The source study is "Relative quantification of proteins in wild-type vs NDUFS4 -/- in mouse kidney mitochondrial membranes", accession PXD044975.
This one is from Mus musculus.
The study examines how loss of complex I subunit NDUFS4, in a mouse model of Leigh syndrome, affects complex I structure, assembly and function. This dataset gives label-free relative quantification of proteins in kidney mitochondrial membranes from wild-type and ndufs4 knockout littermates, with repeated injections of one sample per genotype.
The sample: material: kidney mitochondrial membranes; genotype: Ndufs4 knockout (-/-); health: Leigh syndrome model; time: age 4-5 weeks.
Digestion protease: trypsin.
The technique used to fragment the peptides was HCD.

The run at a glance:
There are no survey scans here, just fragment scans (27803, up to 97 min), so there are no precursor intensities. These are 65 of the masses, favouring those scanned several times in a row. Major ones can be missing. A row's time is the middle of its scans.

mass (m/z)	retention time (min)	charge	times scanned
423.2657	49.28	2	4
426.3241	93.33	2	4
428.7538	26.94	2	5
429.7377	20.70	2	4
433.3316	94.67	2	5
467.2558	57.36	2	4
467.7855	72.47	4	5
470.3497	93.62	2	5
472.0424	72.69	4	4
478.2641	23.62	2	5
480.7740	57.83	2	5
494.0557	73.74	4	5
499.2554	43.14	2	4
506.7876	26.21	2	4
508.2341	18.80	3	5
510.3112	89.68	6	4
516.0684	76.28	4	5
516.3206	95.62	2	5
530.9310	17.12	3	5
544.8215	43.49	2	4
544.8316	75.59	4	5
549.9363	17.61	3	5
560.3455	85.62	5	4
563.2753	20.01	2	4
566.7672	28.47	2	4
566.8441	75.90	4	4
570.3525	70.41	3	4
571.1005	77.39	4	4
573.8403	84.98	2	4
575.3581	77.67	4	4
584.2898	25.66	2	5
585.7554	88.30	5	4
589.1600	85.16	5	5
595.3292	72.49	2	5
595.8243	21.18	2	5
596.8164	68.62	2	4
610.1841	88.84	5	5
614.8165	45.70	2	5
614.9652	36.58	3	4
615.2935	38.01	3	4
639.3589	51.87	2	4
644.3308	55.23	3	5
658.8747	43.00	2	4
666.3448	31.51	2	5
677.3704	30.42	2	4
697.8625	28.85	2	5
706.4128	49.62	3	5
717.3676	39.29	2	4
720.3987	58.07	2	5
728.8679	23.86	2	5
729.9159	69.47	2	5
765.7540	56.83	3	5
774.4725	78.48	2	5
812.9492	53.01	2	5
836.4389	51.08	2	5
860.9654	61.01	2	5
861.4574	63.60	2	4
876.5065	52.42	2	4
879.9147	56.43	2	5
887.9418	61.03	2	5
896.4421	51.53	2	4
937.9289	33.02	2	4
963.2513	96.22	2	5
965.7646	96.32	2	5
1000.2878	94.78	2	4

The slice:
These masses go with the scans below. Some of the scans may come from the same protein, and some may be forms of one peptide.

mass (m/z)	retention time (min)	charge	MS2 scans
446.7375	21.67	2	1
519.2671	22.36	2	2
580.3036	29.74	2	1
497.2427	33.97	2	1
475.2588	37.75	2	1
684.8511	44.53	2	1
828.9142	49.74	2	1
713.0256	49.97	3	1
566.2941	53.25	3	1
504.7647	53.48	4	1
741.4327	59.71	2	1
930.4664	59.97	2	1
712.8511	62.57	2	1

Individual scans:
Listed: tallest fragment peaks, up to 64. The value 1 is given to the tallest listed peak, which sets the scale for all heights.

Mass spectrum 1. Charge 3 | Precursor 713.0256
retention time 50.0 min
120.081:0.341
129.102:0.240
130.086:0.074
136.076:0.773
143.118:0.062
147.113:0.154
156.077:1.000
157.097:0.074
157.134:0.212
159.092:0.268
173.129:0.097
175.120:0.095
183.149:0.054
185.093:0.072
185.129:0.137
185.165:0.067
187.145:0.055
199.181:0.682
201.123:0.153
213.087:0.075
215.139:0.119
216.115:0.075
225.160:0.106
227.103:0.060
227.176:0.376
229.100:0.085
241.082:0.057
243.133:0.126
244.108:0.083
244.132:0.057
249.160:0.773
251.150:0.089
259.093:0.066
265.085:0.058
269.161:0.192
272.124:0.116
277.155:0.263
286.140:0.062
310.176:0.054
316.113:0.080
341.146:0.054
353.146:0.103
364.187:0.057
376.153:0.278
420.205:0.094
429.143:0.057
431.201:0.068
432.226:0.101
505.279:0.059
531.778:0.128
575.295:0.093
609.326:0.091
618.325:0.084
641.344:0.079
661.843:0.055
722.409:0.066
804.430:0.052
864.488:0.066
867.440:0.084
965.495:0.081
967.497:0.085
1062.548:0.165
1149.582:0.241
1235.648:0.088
Assignments:
m/z 136.076: imm Y
m/z 156.077: y1+
m/z 199.181: a2+
m/z 227.176: b2+
m/z 251.150: y2-H2O+
m/z 269.161: y2+
m/z 316.113: int EEG
m/z 432.226: y3+
m/z 505.279: y8++
m/z 609.326: y10-H2O++
m/z 618.325: y10++
m/z 661.843: y11++
m/z 1235.648: y10+
Candidate sequences: {"ILEEGMAASPEHIDVIYLH": "90%"}

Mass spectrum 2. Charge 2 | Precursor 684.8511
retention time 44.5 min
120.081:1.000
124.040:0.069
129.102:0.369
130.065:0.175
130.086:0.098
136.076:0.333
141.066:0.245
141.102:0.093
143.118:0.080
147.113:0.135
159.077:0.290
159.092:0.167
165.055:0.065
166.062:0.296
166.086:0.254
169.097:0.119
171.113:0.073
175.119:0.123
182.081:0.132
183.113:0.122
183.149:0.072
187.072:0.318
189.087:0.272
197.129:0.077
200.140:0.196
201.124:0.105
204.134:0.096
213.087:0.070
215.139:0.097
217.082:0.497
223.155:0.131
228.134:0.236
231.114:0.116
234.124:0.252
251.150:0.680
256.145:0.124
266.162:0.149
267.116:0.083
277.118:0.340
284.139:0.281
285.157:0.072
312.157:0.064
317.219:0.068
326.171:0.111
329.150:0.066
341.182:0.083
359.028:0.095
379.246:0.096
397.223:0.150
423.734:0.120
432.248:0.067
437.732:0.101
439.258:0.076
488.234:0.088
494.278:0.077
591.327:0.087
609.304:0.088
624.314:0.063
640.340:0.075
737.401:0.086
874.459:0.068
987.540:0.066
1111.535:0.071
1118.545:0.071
Assignments:
m/z 120.081: imm F
m/z 159.092: imm W
m/z 166.086: y1+
m/z 223.155: a2+
m/z 251.150: b2+
m/z 277.118: y2-H2O+
m/z 341.182: int KPD
m/z 379.246: b3+
m/z 397.223: int PWL
m/z 437.732: b7++
m/z 494.278: b8++
m/z 591.327: b5+
m/z 609.304: int PDPWL
m/z 874.459: b7+
m/z 987.540: b8+
m/z 1118.545: y9+
Candidate sequences: {"IHKPDPWLSEF": "99%"}

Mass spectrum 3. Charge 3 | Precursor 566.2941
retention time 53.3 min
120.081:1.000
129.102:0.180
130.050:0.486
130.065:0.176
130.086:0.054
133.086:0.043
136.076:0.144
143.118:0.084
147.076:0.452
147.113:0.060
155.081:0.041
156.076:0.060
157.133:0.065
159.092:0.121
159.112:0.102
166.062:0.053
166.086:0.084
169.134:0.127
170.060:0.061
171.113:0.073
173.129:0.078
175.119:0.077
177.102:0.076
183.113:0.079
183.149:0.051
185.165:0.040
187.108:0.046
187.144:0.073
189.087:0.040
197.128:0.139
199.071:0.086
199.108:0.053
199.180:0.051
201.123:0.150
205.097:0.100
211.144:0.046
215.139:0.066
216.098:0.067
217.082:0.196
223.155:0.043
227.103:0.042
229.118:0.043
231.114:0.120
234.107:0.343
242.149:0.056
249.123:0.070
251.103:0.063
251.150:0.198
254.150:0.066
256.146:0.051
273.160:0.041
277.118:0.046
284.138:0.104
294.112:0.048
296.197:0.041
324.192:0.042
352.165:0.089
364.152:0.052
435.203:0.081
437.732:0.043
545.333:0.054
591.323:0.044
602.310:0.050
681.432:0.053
Compared with scan 2, the neutral mass is about 328.17 Da heavier. Recurring here: scan 2's b2+, b5+ and b7++.
Assignments:
m/z 120.081: imm F
m/z 130.050: y1-NH3+
m/z 147.076: y1+
m/z 159.092: imm W
m/z 173.129: int LS-CO
m/z 183.113: int LS-H2O
m/z 201.123: int LS
m/z 216.098: y2-H2O+
m/z 217.082: y2-NH3+
m/z 223.155: a2+
m/z 234.107: y2+
m/z 249.123: int EF-CO
m/z 251.150: b2+
m/z 256.146: int PW-CO
m/z 277.118: int EF
m/z 284.138: int PW
m/z 364.152: int SEF
m/z 437.732: b7++
m/z 591.323: b5+
m/z 602.310: b10++
Candidate sequences: {"IHKPDPWLSEFLSQ": "85%", "anything else": "15%"}

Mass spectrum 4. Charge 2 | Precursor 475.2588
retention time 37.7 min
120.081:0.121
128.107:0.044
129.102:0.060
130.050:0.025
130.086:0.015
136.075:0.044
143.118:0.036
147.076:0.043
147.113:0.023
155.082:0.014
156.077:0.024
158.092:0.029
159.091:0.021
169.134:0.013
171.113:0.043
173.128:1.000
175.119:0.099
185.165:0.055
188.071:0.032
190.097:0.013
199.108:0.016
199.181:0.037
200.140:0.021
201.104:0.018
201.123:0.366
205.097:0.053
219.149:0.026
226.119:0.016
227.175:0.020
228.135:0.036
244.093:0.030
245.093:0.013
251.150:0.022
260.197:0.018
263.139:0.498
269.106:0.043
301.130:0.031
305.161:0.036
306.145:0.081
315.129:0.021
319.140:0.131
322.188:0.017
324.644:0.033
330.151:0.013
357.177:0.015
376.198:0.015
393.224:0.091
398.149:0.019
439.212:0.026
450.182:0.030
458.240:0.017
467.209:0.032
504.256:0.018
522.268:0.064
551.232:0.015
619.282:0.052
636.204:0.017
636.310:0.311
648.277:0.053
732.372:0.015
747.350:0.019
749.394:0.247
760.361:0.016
Assignments:
m/z 120.081: imm F
m/z 158.092: y1-NH3+
m/z 173.128: a2+
m/z 175.119: y1+
m/z 199.181: int LI-CO
m/z 200.140: int IN-CO
m/z 201.123: b2+
m/z 227.175: int LI
m/z 228.135: int IN
m/z 244.093: int NE
m/z 305.161: y2-NH3+
m/z 315.129: int NEA
m/z 322.188: y2+
m/z 357.177: int INE
m/z 376.198: y3-NH3+
m/z 393.224: y3+
m/z 504.256: y4-H2O+
m/z 522.268: y4+
m/z 619.282: y5-NH3+
m/z 636.310: y5+
m/z 732.372: y6-NH3+
m/z 749.394: y6+
Candidate sequences: {"SLINEAFR": "99%"}

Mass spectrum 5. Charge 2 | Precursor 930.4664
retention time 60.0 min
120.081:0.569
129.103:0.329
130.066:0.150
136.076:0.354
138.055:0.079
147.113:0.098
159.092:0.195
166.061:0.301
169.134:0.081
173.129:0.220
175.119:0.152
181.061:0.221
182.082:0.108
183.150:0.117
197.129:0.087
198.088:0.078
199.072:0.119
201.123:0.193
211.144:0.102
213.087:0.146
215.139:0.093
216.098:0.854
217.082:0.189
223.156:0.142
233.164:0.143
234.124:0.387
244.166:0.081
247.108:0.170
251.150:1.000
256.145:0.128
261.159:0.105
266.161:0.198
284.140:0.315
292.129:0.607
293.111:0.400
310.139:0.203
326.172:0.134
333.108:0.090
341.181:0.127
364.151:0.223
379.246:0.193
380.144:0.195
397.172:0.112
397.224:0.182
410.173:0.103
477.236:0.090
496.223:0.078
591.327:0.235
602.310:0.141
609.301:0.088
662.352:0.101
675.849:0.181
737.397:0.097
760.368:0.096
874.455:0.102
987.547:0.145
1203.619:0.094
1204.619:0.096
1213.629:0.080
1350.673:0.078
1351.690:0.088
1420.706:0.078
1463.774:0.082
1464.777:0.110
Against scan 3, this peptide measures about 163.06 Da heavier. Shared peaks include scan 3's b2+, b5+ and b10++. Shifted by that mass: that scan's y1+ to 310.139 (y2+ here), y2+ to 397.172 (y3+ here).
Assignments:
m/z 120.081: imm F
m/z 136.076: imm Y
m/z 159.092: imm W
m/z 182.082: y1+
m/z 223.156: a2+
m/z 251.150: b2+
m/z 292.129: y2-H2O+
m/z 293.111: y2-NH3+
m/z 310.139: y2+
m/z 341.181: int KPD
m/z 364.151: int SEF
m/z 379.246: b3+
m/z 380.144: y3-NH3+
m/z 397.172: y3+
m/z 397.224: int PWL
m/z 477.236: int LSEF
m/z 496.223: int PDPW
m/z 591.327: b5+
m/z 602.310: b10++
m/z 609.301: int PDPWL
m/z 675.849: b11++
m/z 760.368: int PWLSEF
m/z 874.455: b7+
m/z 987.547: b8+
m/z 1203.619: b10+
m/z 1204.619: b10+ iso1
m/z 1350.673: b11+
m/z 1463.774: b12+
m/z 1464.777: b12+ iso1
Candidate sequences: {"IHKPDPWLSEFLSQY": "99%"}

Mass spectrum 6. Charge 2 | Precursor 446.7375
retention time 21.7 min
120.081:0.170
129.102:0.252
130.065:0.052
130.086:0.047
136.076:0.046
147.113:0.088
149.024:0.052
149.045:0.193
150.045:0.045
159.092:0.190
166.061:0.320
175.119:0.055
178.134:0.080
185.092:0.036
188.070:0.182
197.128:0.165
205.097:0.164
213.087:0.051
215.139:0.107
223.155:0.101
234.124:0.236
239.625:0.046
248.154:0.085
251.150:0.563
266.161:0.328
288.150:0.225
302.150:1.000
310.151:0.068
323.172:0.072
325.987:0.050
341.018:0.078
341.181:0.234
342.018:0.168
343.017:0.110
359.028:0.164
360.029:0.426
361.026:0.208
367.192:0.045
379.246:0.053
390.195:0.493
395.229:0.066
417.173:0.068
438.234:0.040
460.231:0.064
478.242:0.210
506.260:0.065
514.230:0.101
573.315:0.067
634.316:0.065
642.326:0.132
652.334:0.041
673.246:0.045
Against scan 2, the neutral mass is about 476.23 Da lighter. Recurring here: scan 2's b2+ and b3+. Moved by the same mass: scan 2's y9+ to 642.326 (y5+ here).
Assignments:
m/z 159.092: imm W
m/z 205.097: y1+
m/z 223.155: a2+
m/z 251.150: b2+
m/z 302.150: y2+
m/z 341.181: int KPD
m/z 379.246: b3+
m/z 390.195: y6++
m/z 417.173: y3+
m/z 438.234: int KPDP
m/z 478.242: int HKPD
m/z 514.230: y4+
m/z 573.315: b5-H2O+
m/z 642.326: y5+
Candidate sequences: {"IHKPDPW": "99%"}

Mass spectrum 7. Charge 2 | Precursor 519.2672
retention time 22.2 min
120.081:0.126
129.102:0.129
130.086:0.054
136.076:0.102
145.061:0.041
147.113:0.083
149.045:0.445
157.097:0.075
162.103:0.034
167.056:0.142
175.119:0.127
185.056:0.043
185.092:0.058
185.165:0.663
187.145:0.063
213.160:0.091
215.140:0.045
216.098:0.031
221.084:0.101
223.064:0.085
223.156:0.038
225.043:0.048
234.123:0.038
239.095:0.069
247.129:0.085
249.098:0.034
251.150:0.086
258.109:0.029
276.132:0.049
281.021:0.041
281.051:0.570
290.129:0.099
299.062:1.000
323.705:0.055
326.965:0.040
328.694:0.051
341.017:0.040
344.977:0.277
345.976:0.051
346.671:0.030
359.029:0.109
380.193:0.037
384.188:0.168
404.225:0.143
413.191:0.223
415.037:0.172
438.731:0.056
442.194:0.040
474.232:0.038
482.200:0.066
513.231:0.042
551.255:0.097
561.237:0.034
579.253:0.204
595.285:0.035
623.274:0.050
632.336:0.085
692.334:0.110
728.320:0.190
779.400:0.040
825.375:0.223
Assignments:
m/z 185.165: a2+
m/z 213.160: b2+
m/z 247.129: y2+
m/z 380.193: int EHL
m/z 384.188: y3+
m/z 413.191: y7++
m/z 442.194: int PSQE
m/z 482.200: int SQEH
m/z 513.231: y4+
m/z 579.253: int PSQEH
m/z 623.274: y5-H2O+
m/z 692.334: int PSQEHL
m/z 728.320: y6+
m/z 825.375: y7+
Candidate sequences: {"VIPSQEHLD": "99%"}

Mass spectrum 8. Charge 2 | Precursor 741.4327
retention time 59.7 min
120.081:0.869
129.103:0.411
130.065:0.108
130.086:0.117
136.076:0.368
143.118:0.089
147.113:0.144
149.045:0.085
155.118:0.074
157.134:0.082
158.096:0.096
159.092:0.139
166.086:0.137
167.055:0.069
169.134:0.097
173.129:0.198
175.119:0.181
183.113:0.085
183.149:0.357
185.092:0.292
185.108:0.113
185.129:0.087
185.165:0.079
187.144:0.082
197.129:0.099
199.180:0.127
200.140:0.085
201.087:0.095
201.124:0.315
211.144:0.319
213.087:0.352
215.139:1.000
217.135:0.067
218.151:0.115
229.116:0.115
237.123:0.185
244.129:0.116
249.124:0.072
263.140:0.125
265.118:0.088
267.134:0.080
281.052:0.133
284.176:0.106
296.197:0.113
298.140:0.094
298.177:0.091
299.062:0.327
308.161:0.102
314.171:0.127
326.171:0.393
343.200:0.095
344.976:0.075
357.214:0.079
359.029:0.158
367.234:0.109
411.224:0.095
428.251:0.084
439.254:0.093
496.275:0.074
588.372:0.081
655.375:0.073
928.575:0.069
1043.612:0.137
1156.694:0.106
Assignments:
m/z 129.103: y1-H2O+
m/z 130.086: y1-NH3+
m/z 147.113: y1+
m/z 185.092: a2+
m/z 200.140: y2-H2O+
m/z 201.124: y2-NH3+
m/z 213.087: b2+
m/z 218.151: y2+
m/z 298.177: a3+
m/z 308.161: b3-H2O+
m/z 326.171: b3+
m/z 428.251: int LNIS
m/z 439.254: b4+
m/z 588.372: y6+
m/z 928.575: y9+
m/z 1043.612: y10+
m/z 1156.694: y11+
Candidate sequences: {"DPILDLNISLAVAK": "99%"}

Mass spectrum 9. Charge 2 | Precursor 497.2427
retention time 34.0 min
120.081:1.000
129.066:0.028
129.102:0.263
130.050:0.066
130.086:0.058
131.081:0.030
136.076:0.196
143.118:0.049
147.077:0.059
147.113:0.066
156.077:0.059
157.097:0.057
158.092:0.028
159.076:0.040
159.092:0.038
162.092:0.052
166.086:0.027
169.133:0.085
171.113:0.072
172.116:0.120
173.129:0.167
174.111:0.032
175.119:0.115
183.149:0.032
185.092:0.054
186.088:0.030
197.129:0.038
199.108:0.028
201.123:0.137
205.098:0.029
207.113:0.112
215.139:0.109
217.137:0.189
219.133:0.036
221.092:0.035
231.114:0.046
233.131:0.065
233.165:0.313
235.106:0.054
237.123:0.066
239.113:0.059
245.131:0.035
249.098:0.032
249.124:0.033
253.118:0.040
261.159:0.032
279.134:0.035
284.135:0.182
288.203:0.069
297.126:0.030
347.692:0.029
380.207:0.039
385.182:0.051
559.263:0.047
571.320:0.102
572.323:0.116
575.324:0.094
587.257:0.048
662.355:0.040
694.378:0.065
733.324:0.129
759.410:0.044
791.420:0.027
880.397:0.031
Assignments:
m/z 120.081: imm F
m/z 129.066: y1-H2O+
m/z 130.050: y1-NH3+
m/z 147.077: y1+
m/z 233.165: a2+
m/z 261.159: b2+
m/z 284.135: y2+
m/z 385.182: y3+
m/z 733.324: y7+
m/z 880.397: y8+
Candidate sequences: {"LFGGSFTHQ": "75%", "anything else": "25%"}

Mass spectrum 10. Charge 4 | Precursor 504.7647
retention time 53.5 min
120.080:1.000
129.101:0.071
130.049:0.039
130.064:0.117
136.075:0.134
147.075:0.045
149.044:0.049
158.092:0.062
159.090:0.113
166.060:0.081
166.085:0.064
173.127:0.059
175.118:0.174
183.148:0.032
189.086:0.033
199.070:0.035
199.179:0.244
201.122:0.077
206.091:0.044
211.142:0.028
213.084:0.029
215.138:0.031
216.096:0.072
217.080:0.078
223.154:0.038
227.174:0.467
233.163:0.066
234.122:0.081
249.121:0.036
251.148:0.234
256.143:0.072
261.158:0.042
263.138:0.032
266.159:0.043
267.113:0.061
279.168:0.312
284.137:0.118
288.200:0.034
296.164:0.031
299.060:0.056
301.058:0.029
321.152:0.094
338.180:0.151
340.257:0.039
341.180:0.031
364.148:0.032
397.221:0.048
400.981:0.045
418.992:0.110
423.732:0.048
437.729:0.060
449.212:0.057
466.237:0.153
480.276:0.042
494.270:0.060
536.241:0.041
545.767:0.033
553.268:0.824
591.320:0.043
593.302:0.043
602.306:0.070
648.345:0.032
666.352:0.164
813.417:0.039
Against scan 5, this peptide measures about 156.11 Da heavier. The peaks in common include that scan's b2+, b5+ and b10++.
Assignments:
m/z 120.080: imm F
m/z 136.075: imm Y
m/z 158.092: y1-NH3+
m/z 159.090: imm W
m/z 173.127: int LS-CO
m/z 175.118: y1+
m/z 189.086: int SE-CO
m/z 199.070: int SE-H2O
m/z 201.122: int LS
m/z 213.084: int PD
m/z 216.096: int SQ
m/z 217.080: int SE
m/z 223.154: a2+
m/z 233.163: int FL-CO
m/z 251.148: b2+
m/z 256.143: int PW-CO
m/z 261.158: int FL
m/z 266.159: int HK
m/z 284.137: int PW
m/z 296.164: b5++
m/z 321.152: y2-NH3+
m/z 338.180: y2+
m/z 341.180: int KPD
m/z 364.148: int SEF
m/z 397.221: int PWL
m/z 437.729: b7++
m/z 449.212: y3-NH3+
m/z 466.237: y3+
m/z 494.270: b8++
m/z 536.241: y4-NH3+
m/z 553.268: y4+
m/z 591.320: b5+
m/z 593.302: b10-H2O++
m/z 602.306: b10++
m/z 648.345: y5-H2O+
m/z 666.352: y5+
m/z 813.417: y6+
Candidate sequences: {"IHKPDPWLSEFLSQYR": "99%"}

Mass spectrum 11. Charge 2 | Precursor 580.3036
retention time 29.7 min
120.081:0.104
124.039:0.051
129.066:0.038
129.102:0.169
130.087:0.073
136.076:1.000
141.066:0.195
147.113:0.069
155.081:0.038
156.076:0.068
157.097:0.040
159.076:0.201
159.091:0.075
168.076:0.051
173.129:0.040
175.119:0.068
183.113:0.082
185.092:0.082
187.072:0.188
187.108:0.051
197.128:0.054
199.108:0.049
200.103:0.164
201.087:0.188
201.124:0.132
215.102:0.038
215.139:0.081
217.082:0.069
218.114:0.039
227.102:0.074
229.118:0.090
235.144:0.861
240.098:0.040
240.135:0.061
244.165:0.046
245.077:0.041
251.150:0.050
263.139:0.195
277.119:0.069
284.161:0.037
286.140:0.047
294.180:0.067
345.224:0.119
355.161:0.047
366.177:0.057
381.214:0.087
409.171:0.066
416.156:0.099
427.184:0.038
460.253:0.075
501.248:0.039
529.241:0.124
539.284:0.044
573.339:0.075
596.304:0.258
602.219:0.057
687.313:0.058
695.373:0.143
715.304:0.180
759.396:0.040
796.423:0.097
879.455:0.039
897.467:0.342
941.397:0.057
Assignments:
m/z 120.081: imm F
m/z 129.102: y1-H2O+
m/z 130.087: y1-NH3+
m/z 136.076: imm Y
m/z 141.066: int GT-H2O
m/z 147.113: y1+
m/z 157.097: int VG
m/z 159.076: int GT
m/z 173.129: int VT-CO
m/z 183.113: int VT-H2O
m/z 201.124: int VT
m/z 235.144: a2+
m/z 263.139: b2+
m/z 294.180: y2+
m/z 381.214: y3+
m/z 539.284: y5+
m/z 596.304: y6+
m/z 695.373: y7+
m/z 796.423: y8+
m/z 879.455: y9-H2O+
m/z 897.467: y9+
Candidate sequences: {"YVTTVGGTSFK": "99%"}

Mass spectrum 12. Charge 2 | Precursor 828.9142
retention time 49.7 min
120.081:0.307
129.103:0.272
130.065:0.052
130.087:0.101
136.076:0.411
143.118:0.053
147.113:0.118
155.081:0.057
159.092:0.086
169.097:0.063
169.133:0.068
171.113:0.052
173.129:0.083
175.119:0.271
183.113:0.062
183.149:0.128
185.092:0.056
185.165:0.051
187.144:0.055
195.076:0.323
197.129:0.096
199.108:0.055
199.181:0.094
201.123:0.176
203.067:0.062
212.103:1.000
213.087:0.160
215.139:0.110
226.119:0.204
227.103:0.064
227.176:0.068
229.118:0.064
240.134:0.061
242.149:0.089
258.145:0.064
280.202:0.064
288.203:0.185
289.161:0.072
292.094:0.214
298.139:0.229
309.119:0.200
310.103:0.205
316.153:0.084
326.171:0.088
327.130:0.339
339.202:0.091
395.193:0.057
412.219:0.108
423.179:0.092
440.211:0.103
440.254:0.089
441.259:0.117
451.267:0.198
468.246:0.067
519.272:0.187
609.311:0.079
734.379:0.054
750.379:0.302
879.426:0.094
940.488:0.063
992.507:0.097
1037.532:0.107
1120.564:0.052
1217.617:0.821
Assignments:
m/z 136.076: imm Y
m/z 175.119: y1+
m/z 185.092: int PS
m/z 195.076: b2-NH3+
m/z 199.108: int EP-CO
m/z 201.123: int DI-CO
m/z 203.067: int SD
m/z 212.103: b2+
m/z 213.087: int PD
m/z 226.119: int PQ
m/z 227.103: int EP
m/z 229.118: int DI
m/z 242.149: int QL
m/z 288.203: y2+
m/z 309.119: b3-H2O+
m/z 310.103: b3-NH3+
m/z 326.171: int PDI
m/z 327.130: b3+
m/z 339.202: int IPQ
m/z 412.219: a4+
m/z 440.211: b4+
m/z 451.267: y3+
m/z 468.246: int PQLE
m/z 609.311: y10++
m/z 750.379: y6+
m/z 879.426: y7+
m/z 992.507: y8+
m/z 1120.564: y9+
m/z 1217.617: y10+
Candidate sequences: {"NPDIPQLEPSDYLR": "99%"}

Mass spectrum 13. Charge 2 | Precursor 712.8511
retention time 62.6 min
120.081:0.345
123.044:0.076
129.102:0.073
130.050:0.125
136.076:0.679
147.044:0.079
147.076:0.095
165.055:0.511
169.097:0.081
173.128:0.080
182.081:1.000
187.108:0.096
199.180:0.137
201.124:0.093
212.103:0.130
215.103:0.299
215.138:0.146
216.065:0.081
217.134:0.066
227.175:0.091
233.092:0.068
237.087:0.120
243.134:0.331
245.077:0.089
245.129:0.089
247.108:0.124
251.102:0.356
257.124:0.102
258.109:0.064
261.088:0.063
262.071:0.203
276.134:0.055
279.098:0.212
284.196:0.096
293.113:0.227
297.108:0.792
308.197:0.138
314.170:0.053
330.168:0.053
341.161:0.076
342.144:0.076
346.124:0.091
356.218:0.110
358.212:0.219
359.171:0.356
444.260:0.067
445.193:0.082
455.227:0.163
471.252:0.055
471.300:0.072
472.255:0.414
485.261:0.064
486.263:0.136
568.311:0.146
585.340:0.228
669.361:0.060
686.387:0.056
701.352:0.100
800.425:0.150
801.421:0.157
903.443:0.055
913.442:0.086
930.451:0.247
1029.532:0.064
Assignments:
m/z 120.081: imm F
m/z 136.076: imm Y
m/z 182.081: y1+
m/z 187.108: int VD-CO
m/z 199.180: int LI-CO
m/z 212.103: b2+
m/z 215.103: int VD
m/z 215.138: int IT
m/z 217.134: int PF-CO
m/z 227.175: int LI
m/z 245.077: int DE
m/z 245.129: int PF
m/z 279.098: y2-H2O+
m/z 297.108: y2+
m/z 314.170: int VVD
m/z 330.168: int ITD
m/z 341.161: b3-H2O+
m/z 342.144: b3-NH3+
m/z 346.124: int TDE
m/z 358.212: int PFL
m/z 359.171: b3+
m/z 444.260: a4+
m/z 445.193: int TDEV
m/z 455.227: b4-NH3+
m/z 471.300: int PFLI
m/z 472.255: b4+
m/z 568.311: b5-NH3+
m/z 585.340: b5+
m/z 669.361: b6-NH3+
m/z 686.387: b6+
m/z 801.421: b7+
m/z 930.451: b8+
m/z 1029.532: b9+
Candidate sequences: {"NPFLITDEVVDY": "99%"}

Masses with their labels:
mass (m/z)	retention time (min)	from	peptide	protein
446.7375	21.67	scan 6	IHKPDPW	Ehhadh
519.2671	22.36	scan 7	VIPSQEHLD	Nherf1
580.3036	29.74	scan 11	YVTTVGGTSFK	Tpp1
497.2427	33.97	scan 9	LFGGSFTHQ (uncertain)	Tpp1, if the peptide is right
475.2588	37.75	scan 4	SLINEAFR	Ehhadh
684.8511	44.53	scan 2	IHKPDPWLSEF	Ehhadh
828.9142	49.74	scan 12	NPDIPQLEPSDYLR	Ehhadh
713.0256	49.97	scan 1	ILEEGMAASPEHIDVIYLH	Ehhadh
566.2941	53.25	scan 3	IHKPDPWLSEFLSQ	Ehhadh
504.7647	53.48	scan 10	IHKPDPWLSEFLSQYR	Ehhadh
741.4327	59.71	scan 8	DPILDLNISLAVAK	Nherf1
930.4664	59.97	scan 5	IHKPDPWLSEFLSQY	Ehhadh
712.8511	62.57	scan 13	NPFLITDEVVDY	Tpp1

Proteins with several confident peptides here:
- Scans 1, 2, 3, 4, 5, 6, 10 and 12: 8 peptides of Peroxisomal bifunctional enzyme (Ehhadh, Q9DBM2). These scans cover residues 584-599, 621-647 and 681-694 of its 718 residues.
- Scans 7 and 8: 2 peptides of Na(+)/H(+) exchange regulatory cofactor NHE-RF1 (Nherf1, P70441). These scans cover residues 239-247 and 315-328 of its 355 residues.
- Scans 11 and 13: 2 peptides of Tripeptidyl-peptidase 1 (Tpp1, O89023). These scans cover residues 383-405 of its 562 residues. Scan 9 may belong here too.